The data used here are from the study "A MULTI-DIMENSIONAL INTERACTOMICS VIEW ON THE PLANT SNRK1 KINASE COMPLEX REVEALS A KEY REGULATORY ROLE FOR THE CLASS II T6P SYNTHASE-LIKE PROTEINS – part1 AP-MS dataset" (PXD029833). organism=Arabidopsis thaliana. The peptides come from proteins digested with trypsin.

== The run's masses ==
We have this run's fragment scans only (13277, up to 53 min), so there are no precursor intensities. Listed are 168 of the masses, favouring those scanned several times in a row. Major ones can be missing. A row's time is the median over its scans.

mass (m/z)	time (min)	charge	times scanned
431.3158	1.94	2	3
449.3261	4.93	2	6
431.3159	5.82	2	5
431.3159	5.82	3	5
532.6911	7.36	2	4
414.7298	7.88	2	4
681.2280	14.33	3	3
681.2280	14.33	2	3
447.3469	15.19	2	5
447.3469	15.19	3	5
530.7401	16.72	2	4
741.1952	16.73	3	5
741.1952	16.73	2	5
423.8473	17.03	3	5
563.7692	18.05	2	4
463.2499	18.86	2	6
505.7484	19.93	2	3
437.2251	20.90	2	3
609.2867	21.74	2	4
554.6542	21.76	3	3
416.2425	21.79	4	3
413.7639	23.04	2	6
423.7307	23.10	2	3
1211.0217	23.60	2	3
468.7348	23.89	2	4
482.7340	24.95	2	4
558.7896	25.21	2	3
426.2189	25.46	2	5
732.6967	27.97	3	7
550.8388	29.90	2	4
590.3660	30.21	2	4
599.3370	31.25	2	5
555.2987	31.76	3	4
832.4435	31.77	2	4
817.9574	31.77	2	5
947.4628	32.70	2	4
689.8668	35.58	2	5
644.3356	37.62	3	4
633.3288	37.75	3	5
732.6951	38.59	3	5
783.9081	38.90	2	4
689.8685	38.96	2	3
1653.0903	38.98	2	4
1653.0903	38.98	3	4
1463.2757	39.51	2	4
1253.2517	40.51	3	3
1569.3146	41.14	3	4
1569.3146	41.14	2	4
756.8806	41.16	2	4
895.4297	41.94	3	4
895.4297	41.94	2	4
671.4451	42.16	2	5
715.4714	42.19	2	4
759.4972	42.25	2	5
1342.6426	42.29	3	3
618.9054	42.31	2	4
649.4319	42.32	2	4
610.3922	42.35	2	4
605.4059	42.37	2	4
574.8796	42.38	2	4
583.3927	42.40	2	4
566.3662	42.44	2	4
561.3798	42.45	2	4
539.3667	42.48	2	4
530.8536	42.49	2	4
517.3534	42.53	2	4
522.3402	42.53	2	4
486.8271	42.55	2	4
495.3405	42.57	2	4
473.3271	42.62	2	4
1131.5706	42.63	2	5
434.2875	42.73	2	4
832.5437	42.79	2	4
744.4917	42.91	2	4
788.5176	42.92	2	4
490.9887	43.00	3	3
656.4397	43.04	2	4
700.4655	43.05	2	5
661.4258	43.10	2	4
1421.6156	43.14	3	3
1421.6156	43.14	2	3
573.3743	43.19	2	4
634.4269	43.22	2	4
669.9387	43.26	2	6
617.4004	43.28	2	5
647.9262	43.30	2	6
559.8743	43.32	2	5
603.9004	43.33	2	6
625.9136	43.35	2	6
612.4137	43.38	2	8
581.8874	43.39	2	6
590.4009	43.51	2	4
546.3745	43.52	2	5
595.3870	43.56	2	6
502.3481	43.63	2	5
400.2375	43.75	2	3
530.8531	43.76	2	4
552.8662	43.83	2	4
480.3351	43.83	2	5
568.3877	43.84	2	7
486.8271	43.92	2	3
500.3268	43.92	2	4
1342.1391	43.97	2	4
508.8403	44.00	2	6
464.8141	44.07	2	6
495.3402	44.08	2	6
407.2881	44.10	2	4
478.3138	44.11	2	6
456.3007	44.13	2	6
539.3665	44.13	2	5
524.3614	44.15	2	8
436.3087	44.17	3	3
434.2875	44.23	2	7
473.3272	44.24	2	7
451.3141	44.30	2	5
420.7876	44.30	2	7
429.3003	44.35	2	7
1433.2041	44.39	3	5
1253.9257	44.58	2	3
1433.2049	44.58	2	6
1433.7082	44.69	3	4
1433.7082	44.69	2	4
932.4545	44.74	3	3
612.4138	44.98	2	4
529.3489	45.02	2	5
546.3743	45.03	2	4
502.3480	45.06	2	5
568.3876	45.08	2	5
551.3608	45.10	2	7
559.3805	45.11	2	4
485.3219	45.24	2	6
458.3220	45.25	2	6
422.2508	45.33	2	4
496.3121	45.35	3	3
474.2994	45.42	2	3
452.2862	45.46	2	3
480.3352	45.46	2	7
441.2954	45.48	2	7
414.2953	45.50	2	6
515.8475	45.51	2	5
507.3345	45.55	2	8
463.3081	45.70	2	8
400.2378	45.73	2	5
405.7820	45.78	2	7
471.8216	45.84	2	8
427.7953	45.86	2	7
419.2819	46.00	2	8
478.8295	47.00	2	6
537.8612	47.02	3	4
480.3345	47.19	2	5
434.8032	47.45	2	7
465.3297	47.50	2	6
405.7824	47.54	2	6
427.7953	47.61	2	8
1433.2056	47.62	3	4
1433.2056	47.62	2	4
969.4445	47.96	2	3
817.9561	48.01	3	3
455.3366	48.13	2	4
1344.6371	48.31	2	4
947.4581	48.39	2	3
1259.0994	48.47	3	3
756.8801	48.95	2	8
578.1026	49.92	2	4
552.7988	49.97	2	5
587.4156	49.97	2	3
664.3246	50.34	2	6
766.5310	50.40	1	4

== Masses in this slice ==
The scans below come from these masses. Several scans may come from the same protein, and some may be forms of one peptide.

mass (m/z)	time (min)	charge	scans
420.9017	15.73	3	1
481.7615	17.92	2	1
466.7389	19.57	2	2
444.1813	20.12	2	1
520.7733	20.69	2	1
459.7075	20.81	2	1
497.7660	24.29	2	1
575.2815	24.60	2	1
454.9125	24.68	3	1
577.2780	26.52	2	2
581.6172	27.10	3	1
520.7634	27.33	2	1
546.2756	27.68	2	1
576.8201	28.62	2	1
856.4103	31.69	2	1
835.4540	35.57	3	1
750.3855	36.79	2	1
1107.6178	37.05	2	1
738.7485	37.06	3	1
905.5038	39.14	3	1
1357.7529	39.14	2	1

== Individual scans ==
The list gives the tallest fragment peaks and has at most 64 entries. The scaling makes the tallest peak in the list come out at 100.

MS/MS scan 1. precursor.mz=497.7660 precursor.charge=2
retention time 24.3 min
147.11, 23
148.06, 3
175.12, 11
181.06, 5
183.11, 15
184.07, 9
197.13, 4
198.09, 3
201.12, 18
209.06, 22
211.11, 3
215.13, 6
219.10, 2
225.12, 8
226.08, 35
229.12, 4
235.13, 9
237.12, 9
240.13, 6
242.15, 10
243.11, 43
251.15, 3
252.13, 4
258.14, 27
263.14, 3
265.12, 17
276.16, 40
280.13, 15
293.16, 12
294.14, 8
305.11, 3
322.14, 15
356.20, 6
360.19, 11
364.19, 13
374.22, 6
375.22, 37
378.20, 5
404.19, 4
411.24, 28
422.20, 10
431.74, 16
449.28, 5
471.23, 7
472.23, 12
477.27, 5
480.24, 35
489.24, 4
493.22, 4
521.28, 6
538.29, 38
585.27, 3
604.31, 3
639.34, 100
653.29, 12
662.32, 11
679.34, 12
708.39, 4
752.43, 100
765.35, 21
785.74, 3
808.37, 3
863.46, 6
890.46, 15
Labelled peaks: y1 147.11, y2 276.16, y3 375.22, y4 538.29, y5 639.34, b2 243.11, b3 356.20, y2-H2O 258.14, y7-NH3 863.46, y7-H2O^2 431.74, b2-NH3 226.08, int VE-CO 201.12, int VE-H2O 211.11, int VE 229.12, int TY-CO 237.12, int QL 242.15, int YV 263.14, int TY 265.12, int LTY-H2O 360.19, int TYV 364.19, int LTY 378.20, int LTYV 477.27
Peptide call: NQLTYVEK
Certainty: 0.99

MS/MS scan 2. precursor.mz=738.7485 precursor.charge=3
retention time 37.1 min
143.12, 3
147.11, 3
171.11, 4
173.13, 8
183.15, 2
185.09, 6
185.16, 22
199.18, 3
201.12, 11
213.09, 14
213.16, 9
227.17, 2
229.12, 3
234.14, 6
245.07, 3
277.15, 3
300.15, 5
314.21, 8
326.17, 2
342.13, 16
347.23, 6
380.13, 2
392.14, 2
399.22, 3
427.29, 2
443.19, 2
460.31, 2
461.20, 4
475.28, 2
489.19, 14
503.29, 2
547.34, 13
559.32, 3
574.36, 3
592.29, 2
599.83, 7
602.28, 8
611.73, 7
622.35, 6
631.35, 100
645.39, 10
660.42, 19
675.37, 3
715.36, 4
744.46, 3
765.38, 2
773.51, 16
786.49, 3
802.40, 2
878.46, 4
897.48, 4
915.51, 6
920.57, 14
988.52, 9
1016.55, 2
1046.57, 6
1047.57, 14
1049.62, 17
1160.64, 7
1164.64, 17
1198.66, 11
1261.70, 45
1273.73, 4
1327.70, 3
Labelled peaks: y1 147.11, y3 347.23, y4 475.28, y6 645.39, y7 744.46, y9 988.52, y11 1198.66, y11^2 599.83, y12 1327.70, b2 171.11, b3 300.15, b4 399.22, b6 675.37, b9 1016.55, a2 143.12
Peptide call: GLEVLYLVEPIDEVAVQSLK
Certainty: 0.90

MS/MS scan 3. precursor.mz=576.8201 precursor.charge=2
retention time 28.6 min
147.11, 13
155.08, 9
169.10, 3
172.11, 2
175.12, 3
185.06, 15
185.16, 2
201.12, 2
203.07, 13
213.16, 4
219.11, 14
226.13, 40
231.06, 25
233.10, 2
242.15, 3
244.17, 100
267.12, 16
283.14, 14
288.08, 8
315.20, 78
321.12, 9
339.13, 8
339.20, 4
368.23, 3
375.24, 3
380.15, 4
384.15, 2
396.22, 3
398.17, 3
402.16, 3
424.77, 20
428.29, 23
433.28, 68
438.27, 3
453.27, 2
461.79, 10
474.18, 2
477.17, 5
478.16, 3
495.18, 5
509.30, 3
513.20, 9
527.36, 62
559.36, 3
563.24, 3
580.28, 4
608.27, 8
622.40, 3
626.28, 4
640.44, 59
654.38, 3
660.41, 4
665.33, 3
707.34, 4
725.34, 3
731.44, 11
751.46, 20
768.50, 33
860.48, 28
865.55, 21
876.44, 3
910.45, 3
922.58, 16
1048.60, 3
Labelled peaks: y1 147.11, y2 244.17, y3 315.20, y4 428.29, y5 527.36, y6 640.44, y7 768.50, y8 865.55, y8^2 433.28, y9 922.58, y9^2 461.79, b2 231.06, b3 288.08, b5 513.20, b6 626.28, b7 725.34, y8-NH3^2 424.77, y9-NH3^2 453.27, b5-H2O 495.18, b6-H2O 608.27, b7-H2O 707.34, a2 203.07, int GP 155.08, int AP 169.10, int IV-CO 185.16, int IV 213.16, int QI 242.15, int GPQ 283.14, int PQI 339.20, int GPQI 396.22, int DGPQ 398.17, int PQIV 438.27
Peptide call: DDGPQIVIAPK
Certainty: 0.99

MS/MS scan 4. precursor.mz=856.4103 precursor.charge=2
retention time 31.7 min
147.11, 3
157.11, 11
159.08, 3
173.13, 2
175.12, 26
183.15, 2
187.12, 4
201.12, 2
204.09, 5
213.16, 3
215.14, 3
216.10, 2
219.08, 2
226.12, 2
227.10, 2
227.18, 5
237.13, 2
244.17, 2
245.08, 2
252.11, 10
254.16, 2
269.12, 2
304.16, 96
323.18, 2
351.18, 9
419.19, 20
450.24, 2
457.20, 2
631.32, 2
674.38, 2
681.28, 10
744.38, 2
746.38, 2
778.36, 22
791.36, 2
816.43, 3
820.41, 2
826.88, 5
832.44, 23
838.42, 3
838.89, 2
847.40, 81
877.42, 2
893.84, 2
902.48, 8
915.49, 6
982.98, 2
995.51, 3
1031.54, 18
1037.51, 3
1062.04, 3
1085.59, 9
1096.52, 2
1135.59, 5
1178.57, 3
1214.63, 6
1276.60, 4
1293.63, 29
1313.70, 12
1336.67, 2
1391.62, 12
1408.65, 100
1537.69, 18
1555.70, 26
Labelled peaks: y1 175.12, y2 304.16, y3 419.19, y5 681.28, y13 1555.70, y13^2 778.36, b2 254.16, b9 1031.54, b11 1293.63, b12 1408.65, b13 1537.69, y1-H2O 157.11, b2-NH3 237.13, b11-NH3 1276.60, b12-NH3 1391.62, precursor-H2O^2 847.40, int DE 245.08
Peptide call: RPPGYAFLEFDDER
Certainty: 0.99

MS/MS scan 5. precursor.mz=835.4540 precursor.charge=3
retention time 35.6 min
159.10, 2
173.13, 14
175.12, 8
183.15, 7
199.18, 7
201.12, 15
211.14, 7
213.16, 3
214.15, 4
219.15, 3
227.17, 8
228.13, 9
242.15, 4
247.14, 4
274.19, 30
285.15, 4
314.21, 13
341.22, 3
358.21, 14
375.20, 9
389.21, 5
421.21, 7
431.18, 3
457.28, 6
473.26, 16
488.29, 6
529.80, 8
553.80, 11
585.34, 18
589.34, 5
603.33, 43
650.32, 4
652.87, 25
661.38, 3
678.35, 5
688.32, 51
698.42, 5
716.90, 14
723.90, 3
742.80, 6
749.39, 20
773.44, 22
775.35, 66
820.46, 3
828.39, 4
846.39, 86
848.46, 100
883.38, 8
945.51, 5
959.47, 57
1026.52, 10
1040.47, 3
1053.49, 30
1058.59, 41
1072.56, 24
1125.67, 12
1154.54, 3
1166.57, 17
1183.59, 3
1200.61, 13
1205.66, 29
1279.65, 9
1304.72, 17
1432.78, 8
Labelled peaks: y1 175.12, y2 274.19, y3 389.21, y6 688.32, y7 775.35, y8 846.39, y9 959.47, y10 1072.56, y11 1200.61, b6 678.35, b7 749.39, b7^2 375.20, b8 848.46, b9 945.51, b9^2 473.26, b10 1058.59, b10^2 529.80, b11 1205.66, b11^2 603.33, b12 1304.72, b12^2 652.87, b13 1432.78, b13^2 716.90, b14^2 773.44, y8-H2O 828.39, y11-NH3 1183.59, int PI-CO 183.15, int LL-CO 199.18, int PI 211.14, int VI 213.16, int QL-CO 214.15, int FV-CO 219.15, int LL 227.17, int VQ 228.13, int QL 242.15, int FV 247.14, int NAV 285.15, int VQL 341.22, int PIF 358.21, int VPIF 457.28, int IFVQ 488.29, int PIFVQ 585.34, int PIFVQL 698.42
Peptide call: VVIDHNAVPIFVQLLASPSDDVR
Certainty: 0.99

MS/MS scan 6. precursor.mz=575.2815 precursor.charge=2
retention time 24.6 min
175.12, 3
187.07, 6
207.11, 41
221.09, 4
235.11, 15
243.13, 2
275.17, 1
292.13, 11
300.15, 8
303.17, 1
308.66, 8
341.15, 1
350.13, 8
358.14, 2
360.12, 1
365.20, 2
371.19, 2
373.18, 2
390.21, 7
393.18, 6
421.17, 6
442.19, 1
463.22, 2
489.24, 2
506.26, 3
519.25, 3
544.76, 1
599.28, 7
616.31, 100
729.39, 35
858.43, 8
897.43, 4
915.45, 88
Labelled peaks: y1 175.12, y3 390.21, y4 519.25, y5 616.31, y5^2 308.66, y6 729.39, y6^2 365.20, y7 858.43, y8 915.45, b2 235.11, b3 292.13, b4 421.17, y3-NH3 373.18, y5-NH3 599.28, a2 207.11, a4 393.18, int GE 187.07, int YG 221.09, int EL 243.13, int GEL 300.15, int PEN 341.15, int YGE 350.13, int PENT 442.19, int YGEL 463.22
Peptide call: AYGELPENTR
Certainty: 0.99

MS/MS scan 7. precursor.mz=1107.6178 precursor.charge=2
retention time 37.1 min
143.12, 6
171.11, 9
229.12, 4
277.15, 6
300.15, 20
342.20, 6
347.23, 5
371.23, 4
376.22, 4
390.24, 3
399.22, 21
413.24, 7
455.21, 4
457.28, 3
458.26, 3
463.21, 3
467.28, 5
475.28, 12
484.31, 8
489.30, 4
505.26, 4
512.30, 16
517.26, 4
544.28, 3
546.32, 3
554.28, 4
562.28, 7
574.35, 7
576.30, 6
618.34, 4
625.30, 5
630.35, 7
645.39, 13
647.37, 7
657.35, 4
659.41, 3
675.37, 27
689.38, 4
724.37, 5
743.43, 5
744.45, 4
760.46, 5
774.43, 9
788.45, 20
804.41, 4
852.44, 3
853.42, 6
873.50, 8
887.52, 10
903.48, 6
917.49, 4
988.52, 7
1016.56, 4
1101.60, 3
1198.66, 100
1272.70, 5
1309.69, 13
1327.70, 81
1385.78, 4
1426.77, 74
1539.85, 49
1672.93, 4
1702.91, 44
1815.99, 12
Same neutral mass as scan 2, in a different charge state and at about the same time. The peaks in common include scan 2's b9, y3, y4, y6, y7, y9, y11 and y12.
Labelled peaks: y3 347.23, y4 475.28, y5 574.35, y6 645.39, y7 744.45, y8 873.50, y9 988.52, y10 1101.60, y11 1198.66, y12 1327.70, y13 1426.77, y14 1539.85, y15 1702.91, y16 1815.99, b2 171.11, b3 300.15, b4 399.22, b5 512.30, b6 675.37, b7 788.45, b8 887.52, b9 1016.56, y4-H2O 457.28, y4-NH3 458.26, y12-H2O 1309.69, b6-H2O 657.35, a2 143.12, a4 371.23, a5 484.31, a6 647.37, a7 760.46, int EV 229.12, int LY 277.15, int LEV 342.20, int VLY 376.22, int LYL 390.24, int EPID 455.21, int VLYL 489.30, int EVLY 505.26, int PIDEV 554.28
Peptide call: GLEVLYLVEPIDEVAVQSLK
Certainty: 0.99

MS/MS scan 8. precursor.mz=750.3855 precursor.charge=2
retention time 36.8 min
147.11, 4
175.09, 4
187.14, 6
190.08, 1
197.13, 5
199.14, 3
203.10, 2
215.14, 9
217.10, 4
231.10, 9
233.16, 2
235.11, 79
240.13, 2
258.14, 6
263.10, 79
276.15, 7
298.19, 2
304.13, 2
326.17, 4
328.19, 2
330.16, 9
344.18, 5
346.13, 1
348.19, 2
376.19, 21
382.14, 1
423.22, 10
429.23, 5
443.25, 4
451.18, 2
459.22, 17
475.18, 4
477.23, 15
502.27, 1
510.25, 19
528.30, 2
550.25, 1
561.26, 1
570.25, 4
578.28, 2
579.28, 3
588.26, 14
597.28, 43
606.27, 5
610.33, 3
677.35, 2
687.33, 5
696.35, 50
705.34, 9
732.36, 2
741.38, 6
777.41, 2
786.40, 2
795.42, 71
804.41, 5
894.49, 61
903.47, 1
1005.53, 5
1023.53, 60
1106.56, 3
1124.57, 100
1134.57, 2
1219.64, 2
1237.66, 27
Labelled peaks: y1 147.11, y2 276.15, y3 423.22, y4 510.25, y5 597.28, y6 696.35, y7 795.42, y8 894.49, y9 1023.53, y10 1124.57, y11 1237.66, b2 263.10, b3 376.19, b4 477.23, b5 606.27, b6 705.34, b7 804.41, y2-H2O 258.14, y5-H2O 579.28, y7-H2O 777.41, y9-H2O 1005.53, y10-H2O 1106.56, y11-H2O^2 610.33, b4-H2O 459.22, b5-H2O 588.26, b6-H2O 687.33, b7-H2O 786.40, a2 235.11, a3 348.19, a5 578.28, a6 677.35, precursor-H2O^2 741.38, int LT-CO 187.14, int LT-H2O 197.13, int VV 199.14, int TE-CO 203.10, int LT 215.14, int TE 231.10, int LTE-H2O 326.17, int EVV 328.19, int TEV 330.16, int LTE 344.18, int TEVV 429.23, int LTEV 443.25, int SSFE 451.18
Peptide call: DFLTEVVVSSFEK
Certainty: 0.99

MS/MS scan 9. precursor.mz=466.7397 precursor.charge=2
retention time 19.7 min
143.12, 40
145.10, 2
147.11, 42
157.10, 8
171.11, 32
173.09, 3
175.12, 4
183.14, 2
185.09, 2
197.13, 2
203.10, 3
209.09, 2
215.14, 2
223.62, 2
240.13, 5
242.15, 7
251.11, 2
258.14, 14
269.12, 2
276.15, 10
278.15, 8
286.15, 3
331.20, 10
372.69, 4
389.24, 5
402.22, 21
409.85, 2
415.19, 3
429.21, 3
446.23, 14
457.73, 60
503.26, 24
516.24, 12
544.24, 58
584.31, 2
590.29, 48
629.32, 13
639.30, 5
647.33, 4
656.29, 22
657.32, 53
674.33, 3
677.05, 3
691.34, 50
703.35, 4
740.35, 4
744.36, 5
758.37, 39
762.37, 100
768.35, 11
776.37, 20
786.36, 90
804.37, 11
Labelled peaks: y1 147.11, y2 276.15, y3 389.24, y5 647.33, y6^2 402.22, b2 286.15, b3 415.19, b4 544.24, b5 657.32, b6 786.36, y2-H2O 258.14, b2-NH3 269.12, b5-H2O 639.30, b6-H2O 768.35, a4 516.24, a5 629.32, a6 758.37, precursor-H2O^2 457.73
Peptide call: EREEIEK
Certainty: 0.85

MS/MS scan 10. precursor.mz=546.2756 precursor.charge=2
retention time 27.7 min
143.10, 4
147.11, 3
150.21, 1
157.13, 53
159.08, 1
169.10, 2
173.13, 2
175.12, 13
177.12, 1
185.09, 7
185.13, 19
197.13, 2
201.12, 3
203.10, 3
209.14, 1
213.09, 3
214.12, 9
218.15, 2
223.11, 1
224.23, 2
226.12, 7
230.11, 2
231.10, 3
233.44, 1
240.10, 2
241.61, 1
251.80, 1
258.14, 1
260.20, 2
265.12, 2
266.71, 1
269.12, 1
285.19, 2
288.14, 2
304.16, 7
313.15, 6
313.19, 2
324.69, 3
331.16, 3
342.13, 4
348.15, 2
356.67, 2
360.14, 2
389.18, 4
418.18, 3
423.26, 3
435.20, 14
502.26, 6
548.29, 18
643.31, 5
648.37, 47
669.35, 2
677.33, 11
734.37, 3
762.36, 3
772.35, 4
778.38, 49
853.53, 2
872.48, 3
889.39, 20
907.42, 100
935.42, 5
Labelled peaks: y1 175.12, y2 304.16, y3 435.20, y4 548.29, y5 677.33, y6 778.38, y7 907.42, b2 185.13, y3-NH3 418.18, a2 157.13, int ET-CO 203.10, int ET-H2O 213.09, int ET 231.10, int ETE-H2O 342.13, int ETE 360.14
Peptide call: AIETELMER
Certainty: 0.99

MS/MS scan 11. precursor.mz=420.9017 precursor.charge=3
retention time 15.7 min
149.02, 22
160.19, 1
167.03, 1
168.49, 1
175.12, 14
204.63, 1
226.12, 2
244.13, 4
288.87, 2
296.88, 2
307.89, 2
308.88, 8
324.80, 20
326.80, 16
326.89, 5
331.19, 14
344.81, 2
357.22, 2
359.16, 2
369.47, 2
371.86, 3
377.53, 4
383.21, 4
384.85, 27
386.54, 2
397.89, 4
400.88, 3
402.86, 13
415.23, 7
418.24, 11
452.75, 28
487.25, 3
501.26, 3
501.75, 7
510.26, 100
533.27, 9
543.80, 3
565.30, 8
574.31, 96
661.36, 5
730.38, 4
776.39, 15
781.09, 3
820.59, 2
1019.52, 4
Labelled peaks: y1 175.12, y6 661.36, y6^2 331.19, y7 776.39, y10 1019.52, y10^2 510.26, y11^2 574.31, y11^3 383.21, b10^2 487.25, b11^2 543.80, y10-H2O^2 501.26, y10-NH3^2 501.75, y11-H2O^2 565.30, precursor-NH3^3 415.23, int GVS-H2O 226.12, int GVS 244.13, int GVSD 359.16
Peptide call: LKGVSDSQASIR
Certainty: 0.95

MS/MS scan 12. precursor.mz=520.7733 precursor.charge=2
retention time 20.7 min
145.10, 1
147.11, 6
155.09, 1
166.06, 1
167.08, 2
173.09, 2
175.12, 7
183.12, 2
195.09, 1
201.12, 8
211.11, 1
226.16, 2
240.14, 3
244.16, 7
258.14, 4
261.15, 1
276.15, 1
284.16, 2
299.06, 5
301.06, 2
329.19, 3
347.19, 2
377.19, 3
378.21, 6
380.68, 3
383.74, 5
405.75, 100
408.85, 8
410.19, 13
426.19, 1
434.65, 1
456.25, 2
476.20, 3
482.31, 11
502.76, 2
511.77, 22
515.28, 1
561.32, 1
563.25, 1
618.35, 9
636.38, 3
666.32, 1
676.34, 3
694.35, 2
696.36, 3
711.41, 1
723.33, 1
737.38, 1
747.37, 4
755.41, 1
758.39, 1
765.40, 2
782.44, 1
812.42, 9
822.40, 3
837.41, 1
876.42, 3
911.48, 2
Labelled peaks: y1 147.11, y2 276.15, y3 347.19, y5 561.32, y6 618.35, y7 755.41, y7^2 378.21, y8 812.42, y9^2 456.25, b7 694.35, y7-H2O 737.38, b2-H2O 211.11, b6-H2O 563.25, b7-H2O 676.34, b8-H2O 747.37, b9-H2O 876.42, a2 201.12, a3 258.14, precursor-H2O^2 511.77
Peptide call: EVGHGTLAEK
Certainty: 0.99

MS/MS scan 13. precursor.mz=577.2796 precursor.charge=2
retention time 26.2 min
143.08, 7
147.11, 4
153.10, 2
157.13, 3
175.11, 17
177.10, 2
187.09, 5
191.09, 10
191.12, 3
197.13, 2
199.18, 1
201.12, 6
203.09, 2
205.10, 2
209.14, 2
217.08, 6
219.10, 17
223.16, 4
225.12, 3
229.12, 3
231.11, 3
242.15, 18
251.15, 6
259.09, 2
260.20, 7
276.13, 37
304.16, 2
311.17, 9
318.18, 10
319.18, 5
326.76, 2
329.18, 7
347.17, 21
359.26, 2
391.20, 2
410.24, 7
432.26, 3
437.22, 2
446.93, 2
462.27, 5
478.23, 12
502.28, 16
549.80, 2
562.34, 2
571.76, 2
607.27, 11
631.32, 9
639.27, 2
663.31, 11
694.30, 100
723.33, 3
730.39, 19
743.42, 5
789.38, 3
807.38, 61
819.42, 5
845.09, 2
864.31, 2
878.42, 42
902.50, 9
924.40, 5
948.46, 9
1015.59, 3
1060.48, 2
Labelled peaks: y2 304.16, y3 391.20, y4 478.23, y5 607.27, y6 694.30, y7 807.38, y8 878.42, b3 276.13, b4 347.17, y7-H2O 789.38, a4 319.18, int GF-CO 177.10, int IS 201.12, int GF 205.10, int SE 217.08
Peptide call: AGFAISESSER
Certainty: 0.99

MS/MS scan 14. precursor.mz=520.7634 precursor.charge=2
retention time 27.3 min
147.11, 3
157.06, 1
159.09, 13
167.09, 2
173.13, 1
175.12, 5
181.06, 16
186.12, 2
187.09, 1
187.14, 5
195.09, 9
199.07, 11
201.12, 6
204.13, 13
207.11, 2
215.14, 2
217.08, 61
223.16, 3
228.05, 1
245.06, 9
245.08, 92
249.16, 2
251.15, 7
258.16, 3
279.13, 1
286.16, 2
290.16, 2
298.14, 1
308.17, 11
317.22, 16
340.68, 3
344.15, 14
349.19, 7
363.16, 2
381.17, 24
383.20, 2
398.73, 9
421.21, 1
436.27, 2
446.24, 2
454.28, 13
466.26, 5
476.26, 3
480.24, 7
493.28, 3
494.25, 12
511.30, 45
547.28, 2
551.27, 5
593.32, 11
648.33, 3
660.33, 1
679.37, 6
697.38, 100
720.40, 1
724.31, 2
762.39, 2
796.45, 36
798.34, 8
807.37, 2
Labelled peaks: y1 147.11, y2 204.13, y3 317.22, y4 454.28, y5 511.30, y6 697.38, y6^2 349.19, y7 796.45, y7^2 398.73, b2 245.08, b3 344.15, b6 724.31, y2-H2O 186.12, y4-H2O 436.27, y6-NH3^2 340.68, a2 217.08, int GH-CO 167.09, int GH 195.09, int HL-CO 223.16, int HL 251.15, int VW-CO 258.16, int VW 286.16, int GHL 308.17, int WGH 381.17, int VWGH 480.24, int WGHL 494.25, imm(W) 159.09
Peptide call: DEVWGHLGK
Certainty: 0.99

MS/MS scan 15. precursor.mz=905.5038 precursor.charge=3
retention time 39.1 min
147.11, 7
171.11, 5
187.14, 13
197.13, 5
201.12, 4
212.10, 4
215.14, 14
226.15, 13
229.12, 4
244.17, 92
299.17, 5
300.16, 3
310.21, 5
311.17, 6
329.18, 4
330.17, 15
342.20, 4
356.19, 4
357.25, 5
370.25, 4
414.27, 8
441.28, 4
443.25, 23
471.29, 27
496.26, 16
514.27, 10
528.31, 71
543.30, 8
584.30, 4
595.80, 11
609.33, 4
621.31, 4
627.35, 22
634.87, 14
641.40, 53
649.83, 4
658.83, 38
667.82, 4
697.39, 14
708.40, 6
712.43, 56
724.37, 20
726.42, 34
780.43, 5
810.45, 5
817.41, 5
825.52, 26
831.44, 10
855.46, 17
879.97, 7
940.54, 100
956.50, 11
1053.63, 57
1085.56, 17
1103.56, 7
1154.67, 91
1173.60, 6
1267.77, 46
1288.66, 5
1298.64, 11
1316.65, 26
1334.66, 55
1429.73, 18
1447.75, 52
Labelled peaks: y1 147.11, y2 244.17, y3 357.25, y4 414.27, y5 471.29, y6 528.31, y7 641.40, y8 712.43, y9 825.52, y10 940.54, y11 1053.63, y12 1154.67, y13 1267.77, b2 171.11, b4 329.18, b7 514.27, b8 627.35, b9 726.42, b10 855.46, b11 956.50, b12 1103.56, b15 1334.66, b16 1447.75, y2-H2O 226.15, b4-H2O 311.17, b7-H2O 496.26, b8-H2O 609.33, b9-H2O 708.40, b12-H2O 1085.56, b15-H2O 1316.65, b16-H2O 1429.73, int LT-CO 187.14, int LT-H2O 197.13, int VE-CO 201.12, int LT 215.14, int VE 229.12, int GGAL 299.17, int DLA 300.16, int VET 330.17, int LVE 342.20, int LVET 443.25
Peptide call: LGSAGGALVETFSSGILTLDLALGGGLPK
Certainty: 0.99

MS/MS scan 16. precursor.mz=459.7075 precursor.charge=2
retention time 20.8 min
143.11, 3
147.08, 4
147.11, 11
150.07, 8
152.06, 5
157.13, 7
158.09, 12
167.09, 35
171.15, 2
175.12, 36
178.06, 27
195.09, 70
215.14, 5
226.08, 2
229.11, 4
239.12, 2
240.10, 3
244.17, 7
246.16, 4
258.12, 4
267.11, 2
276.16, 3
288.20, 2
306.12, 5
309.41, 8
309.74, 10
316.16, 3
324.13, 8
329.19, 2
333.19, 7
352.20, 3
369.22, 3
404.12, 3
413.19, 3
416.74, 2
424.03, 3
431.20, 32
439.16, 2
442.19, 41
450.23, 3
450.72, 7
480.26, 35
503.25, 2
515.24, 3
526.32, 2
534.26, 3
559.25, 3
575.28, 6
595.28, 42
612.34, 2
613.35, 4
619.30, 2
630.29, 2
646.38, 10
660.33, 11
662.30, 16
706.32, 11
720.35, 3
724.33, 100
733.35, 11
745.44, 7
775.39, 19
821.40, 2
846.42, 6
Labelled peaks: y1 175.12, y3 333.19, y4 480.26, y5 595.28, y6 724.33, y7^2 431.20, b2 195.09, b3 324.13, b4 439.16, y1-NH3 158.09, y3-NH3 316.16, y6-H2O 706.32, b3-H2O 306.12, a2 167.09, int HE-CO 239.12, int HE 267.11
Peptide call: GHEDFSAR
Certainty: 0.99

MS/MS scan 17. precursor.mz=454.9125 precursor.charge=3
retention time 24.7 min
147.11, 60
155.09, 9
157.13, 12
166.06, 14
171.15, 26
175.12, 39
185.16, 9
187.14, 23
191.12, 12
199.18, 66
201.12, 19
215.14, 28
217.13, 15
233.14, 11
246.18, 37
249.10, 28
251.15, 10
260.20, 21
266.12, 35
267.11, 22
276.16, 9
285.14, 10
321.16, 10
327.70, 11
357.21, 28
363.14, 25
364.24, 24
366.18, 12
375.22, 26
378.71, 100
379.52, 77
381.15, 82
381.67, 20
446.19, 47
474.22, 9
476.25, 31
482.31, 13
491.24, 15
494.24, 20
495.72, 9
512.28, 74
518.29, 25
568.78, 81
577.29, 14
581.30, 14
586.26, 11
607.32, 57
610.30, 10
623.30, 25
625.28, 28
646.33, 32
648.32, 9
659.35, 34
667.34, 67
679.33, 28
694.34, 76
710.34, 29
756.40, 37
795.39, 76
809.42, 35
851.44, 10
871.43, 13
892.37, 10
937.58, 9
Labelled peaks: y1 147.11, y2 246.18, y3 375.22, y4 512.28, y5 659.35, y6 756.40, y6^2 378.71, y7 871.43, y9^2 568.78, y9^3 379.52, b3 364.24, b5 607.32, b7 851.44, y3-H2O 357.21, y8-H2O^2 491.24, a2 199.18, int HEV 366.18, int HQD 381.15, int IHQD 494.24, int PFHEV 610.30
Peptide call: LIHQDPFHEVK
Certainty: 0.99

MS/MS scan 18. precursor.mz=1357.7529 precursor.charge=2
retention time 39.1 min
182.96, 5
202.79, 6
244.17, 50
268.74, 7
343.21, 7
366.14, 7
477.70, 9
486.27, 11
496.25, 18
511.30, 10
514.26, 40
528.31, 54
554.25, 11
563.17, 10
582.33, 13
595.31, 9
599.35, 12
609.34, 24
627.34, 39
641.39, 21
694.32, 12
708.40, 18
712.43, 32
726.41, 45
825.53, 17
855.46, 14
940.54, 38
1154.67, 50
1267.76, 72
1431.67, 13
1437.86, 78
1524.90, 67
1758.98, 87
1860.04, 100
Same neutral mass as scan 15, at another charge and at about the same time. Shared peaks include that scan's y2, y6, y7, y8, y9, y10, y12 and y13.
Labelled peaks: y2 244.17, y6 528.31, y7 641.39, y8 712.43, y9 825.53, y10 940.54, y12 1154.67, y13 1267.76, y15 1437.86, y16 1524.90, y18 1758.98, y19 1860.04, b7 514.26, b8 627.34, b9 726.41, b10 855.46, b7-H2O 496.25, b8-H2O 609.34, b9-H2O 708.40, a7 486.27, a8 599.35
Peptide call: LGSAGGALVETFSSGILTLDLALGGGLPK
Certainty: 0.99

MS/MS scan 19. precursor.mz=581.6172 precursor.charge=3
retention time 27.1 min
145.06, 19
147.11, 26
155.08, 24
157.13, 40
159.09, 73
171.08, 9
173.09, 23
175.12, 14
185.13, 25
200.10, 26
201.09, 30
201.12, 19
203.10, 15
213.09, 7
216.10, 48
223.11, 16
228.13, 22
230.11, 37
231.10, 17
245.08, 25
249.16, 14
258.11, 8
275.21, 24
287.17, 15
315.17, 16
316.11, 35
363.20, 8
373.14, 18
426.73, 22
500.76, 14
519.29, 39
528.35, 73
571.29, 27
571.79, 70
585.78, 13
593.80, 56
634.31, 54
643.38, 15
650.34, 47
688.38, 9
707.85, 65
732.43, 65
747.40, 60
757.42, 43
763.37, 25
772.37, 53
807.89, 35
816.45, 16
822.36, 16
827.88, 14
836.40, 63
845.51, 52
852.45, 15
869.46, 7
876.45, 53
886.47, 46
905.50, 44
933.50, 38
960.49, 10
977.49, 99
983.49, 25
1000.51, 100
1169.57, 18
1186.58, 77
Labelled peaks: y1 147.11, y2 275.21, y5 528.35, y6 643.38, y7 757.42, y8 886.47, y9 1000.51, y9^2 500.76, y10 1186.58, y10^2 593.80, y11^2 650.34, y12^2 707.85, y13^2 772.37, y14^2 807.89, y15^2 836.40, b3 200.10, y9-NH3 983.49, y13-H2O^2 763.37, y15-NH3^2 827.88, int GP 155.08, int AE-CO 173.09, int AE 201.09, int ED 245.08, int GAE 258.11, int AED 316.11, int GAED 373.14, imm(W) 159.09
Peptide call: AGAEDLWNENDGPVKK
Certainty: 0.99

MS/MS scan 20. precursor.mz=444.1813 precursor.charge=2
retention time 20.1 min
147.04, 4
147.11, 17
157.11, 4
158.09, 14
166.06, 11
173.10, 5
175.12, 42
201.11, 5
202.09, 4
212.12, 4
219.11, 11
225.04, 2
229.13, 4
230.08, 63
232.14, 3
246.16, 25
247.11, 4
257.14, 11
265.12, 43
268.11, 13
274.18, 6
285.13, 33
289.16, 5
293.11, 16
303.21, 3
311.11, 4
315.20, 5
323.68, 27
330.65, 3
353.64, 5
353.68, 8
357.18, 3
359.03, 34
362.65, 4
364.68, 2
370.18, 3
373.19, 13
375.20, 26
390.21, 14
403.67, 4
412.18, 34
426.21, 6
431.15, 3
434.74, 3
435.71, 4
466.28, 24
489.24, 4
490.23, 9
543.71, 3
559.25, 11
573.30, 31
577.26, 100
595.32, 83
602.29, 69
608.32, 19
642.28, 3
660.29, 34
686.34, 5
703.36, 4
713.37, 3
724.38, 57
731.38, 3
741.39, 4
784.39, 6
Labelled peaks: y1 175.12, y2 246.16, y3 375.20, y4 490.23, y5 577.26, y6^2 362.65, b2 311.11, y1-NH3 158.09, y2-NH3 229.13, y5-H2O 559.25, y6-CH4SO 660.29, y6-CH4SO^2 330.65, y6-H2O^2 353.64, b2-CH4SO 247.11, precursor-CH4SO^2 412.18
Peptide call: YM(+15.99)SDEAR
Certainty: 0.99

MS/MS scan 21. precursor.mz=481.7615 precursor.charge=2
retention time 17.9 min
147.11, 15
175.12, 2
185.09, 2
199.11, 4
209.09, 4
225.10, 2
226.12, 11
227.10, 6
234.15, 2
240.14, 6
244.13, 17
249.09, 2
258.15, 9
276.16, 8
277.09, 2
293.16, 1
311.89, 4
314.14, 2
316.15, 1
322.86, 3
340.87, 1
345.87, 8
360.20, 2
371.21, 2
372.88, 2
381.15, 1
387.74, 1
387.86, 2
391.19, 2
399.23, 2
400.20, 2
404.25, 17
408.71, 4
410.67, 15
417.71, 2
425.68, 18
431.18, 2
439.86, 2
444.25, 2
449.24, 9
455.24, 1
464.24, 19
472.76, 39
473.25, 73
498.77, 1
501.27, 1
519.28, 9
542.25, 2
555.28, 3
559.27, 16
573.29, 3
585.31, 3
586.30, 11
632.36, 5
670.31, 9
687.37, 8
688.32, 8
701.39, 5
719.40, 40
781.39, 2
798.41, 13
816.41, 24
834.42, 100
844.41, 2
Labelled peaks: y1 147.11, y2 234.15, y5 519.28, y6 632.36, y7 719.40, y7^2 360.20, y8 834.42, y8^2 417.71, b2 244.13, b4 444.25, b8 816.41, b8^2 408.71, y5-H2O 501.27, y7-H2O 701.39, b2-H2O 226.12, b2-NH3 227.10, b3-NH3 314.14, b8-H2O 798.41, b8-NH3^2 400.20, precursor-H2O^2 472.76, precursor-NH3^2 473.25, int PS 185.09, int TP 199.11, int DSL 316.15
Peptide call: KDSLSTPSK
Certainty: 0.98

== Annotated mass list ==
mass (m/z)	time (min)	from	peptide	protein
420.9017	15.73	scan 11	LKGVSDSQASIR	ILA
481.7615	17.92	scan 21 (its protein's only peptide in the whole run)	KDSLSTPSK	PER29 (rests on one peptide)
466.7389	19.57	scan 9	EREEIEK	MPI7.7
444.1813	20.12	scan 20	YM(+15.99)SDEAR	MXH1.2
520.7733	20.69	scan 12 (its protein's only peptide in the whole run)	EVGHGTLAEK	PNP2 (rests on one peptide)
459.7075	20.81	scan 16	GHEDFSAR	FIPS5
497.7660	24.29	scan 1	NQLTYVEK	rRNA biogenesis protein RRP36 (Q8W1E4)
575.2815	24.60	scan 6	AYGELPENTR	MXH1.2
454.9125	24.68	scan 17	LIHQDPFHEVK	GBF-interacting protein 1 N-terminal domain-containing protein (Q9LVK1)
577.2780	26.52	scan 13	AGFAISESSER	RH53
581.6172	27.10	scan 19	AGAEDLWNENDGPVKK	ATP-dependent RNA helicase (A0A5S9WRL9)
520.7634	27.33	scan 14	DEVWGHLGK	DCP5
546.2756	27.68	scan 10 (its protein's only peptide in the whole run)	AIETELMER	Protein MAK16 homolog (F4I4Q1) (rests on one peptide)
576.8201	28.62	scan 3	DDGPQIVIAPK	PPPDE domain-containing protein (A0A178VIL3)
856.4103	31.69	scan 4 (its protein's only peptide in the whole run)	RPPGYAFLEFDDER	RSZ21 (rests on one peptide)
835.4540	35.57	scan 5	VVIDHNAVPIFVQLLASPSDDVR	IMPA1
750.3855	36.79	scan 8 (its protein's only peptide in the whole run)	DFLTEVVVSSFEK	EMB2765 (A0A178VV92) (rests on one peptide)
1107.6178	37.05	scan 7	GLEVLYLVEPIDEVAVQSLK	HSP90-6
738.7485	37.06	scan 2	GLEVLYLVEPIDEVAVQSLK	HSP90-6
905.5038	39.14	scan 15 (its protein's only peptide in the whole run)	LGSAGGALVETFSSGILTLDLALGGGLPK	RECA (rests on one peptide)
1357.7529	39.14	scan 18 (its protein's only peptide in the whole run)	LGSAGGALVETFSSGILTLDLALGGGLPK	RECA (rests on one peptide)

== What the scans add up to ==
- Scans 6 and 20: 2 peptides of Eukaryotic translation initiation factor 4C (MXH1.2, F4K1D3). These scans cover residues 95-101 and 105-114 of its 150 residues.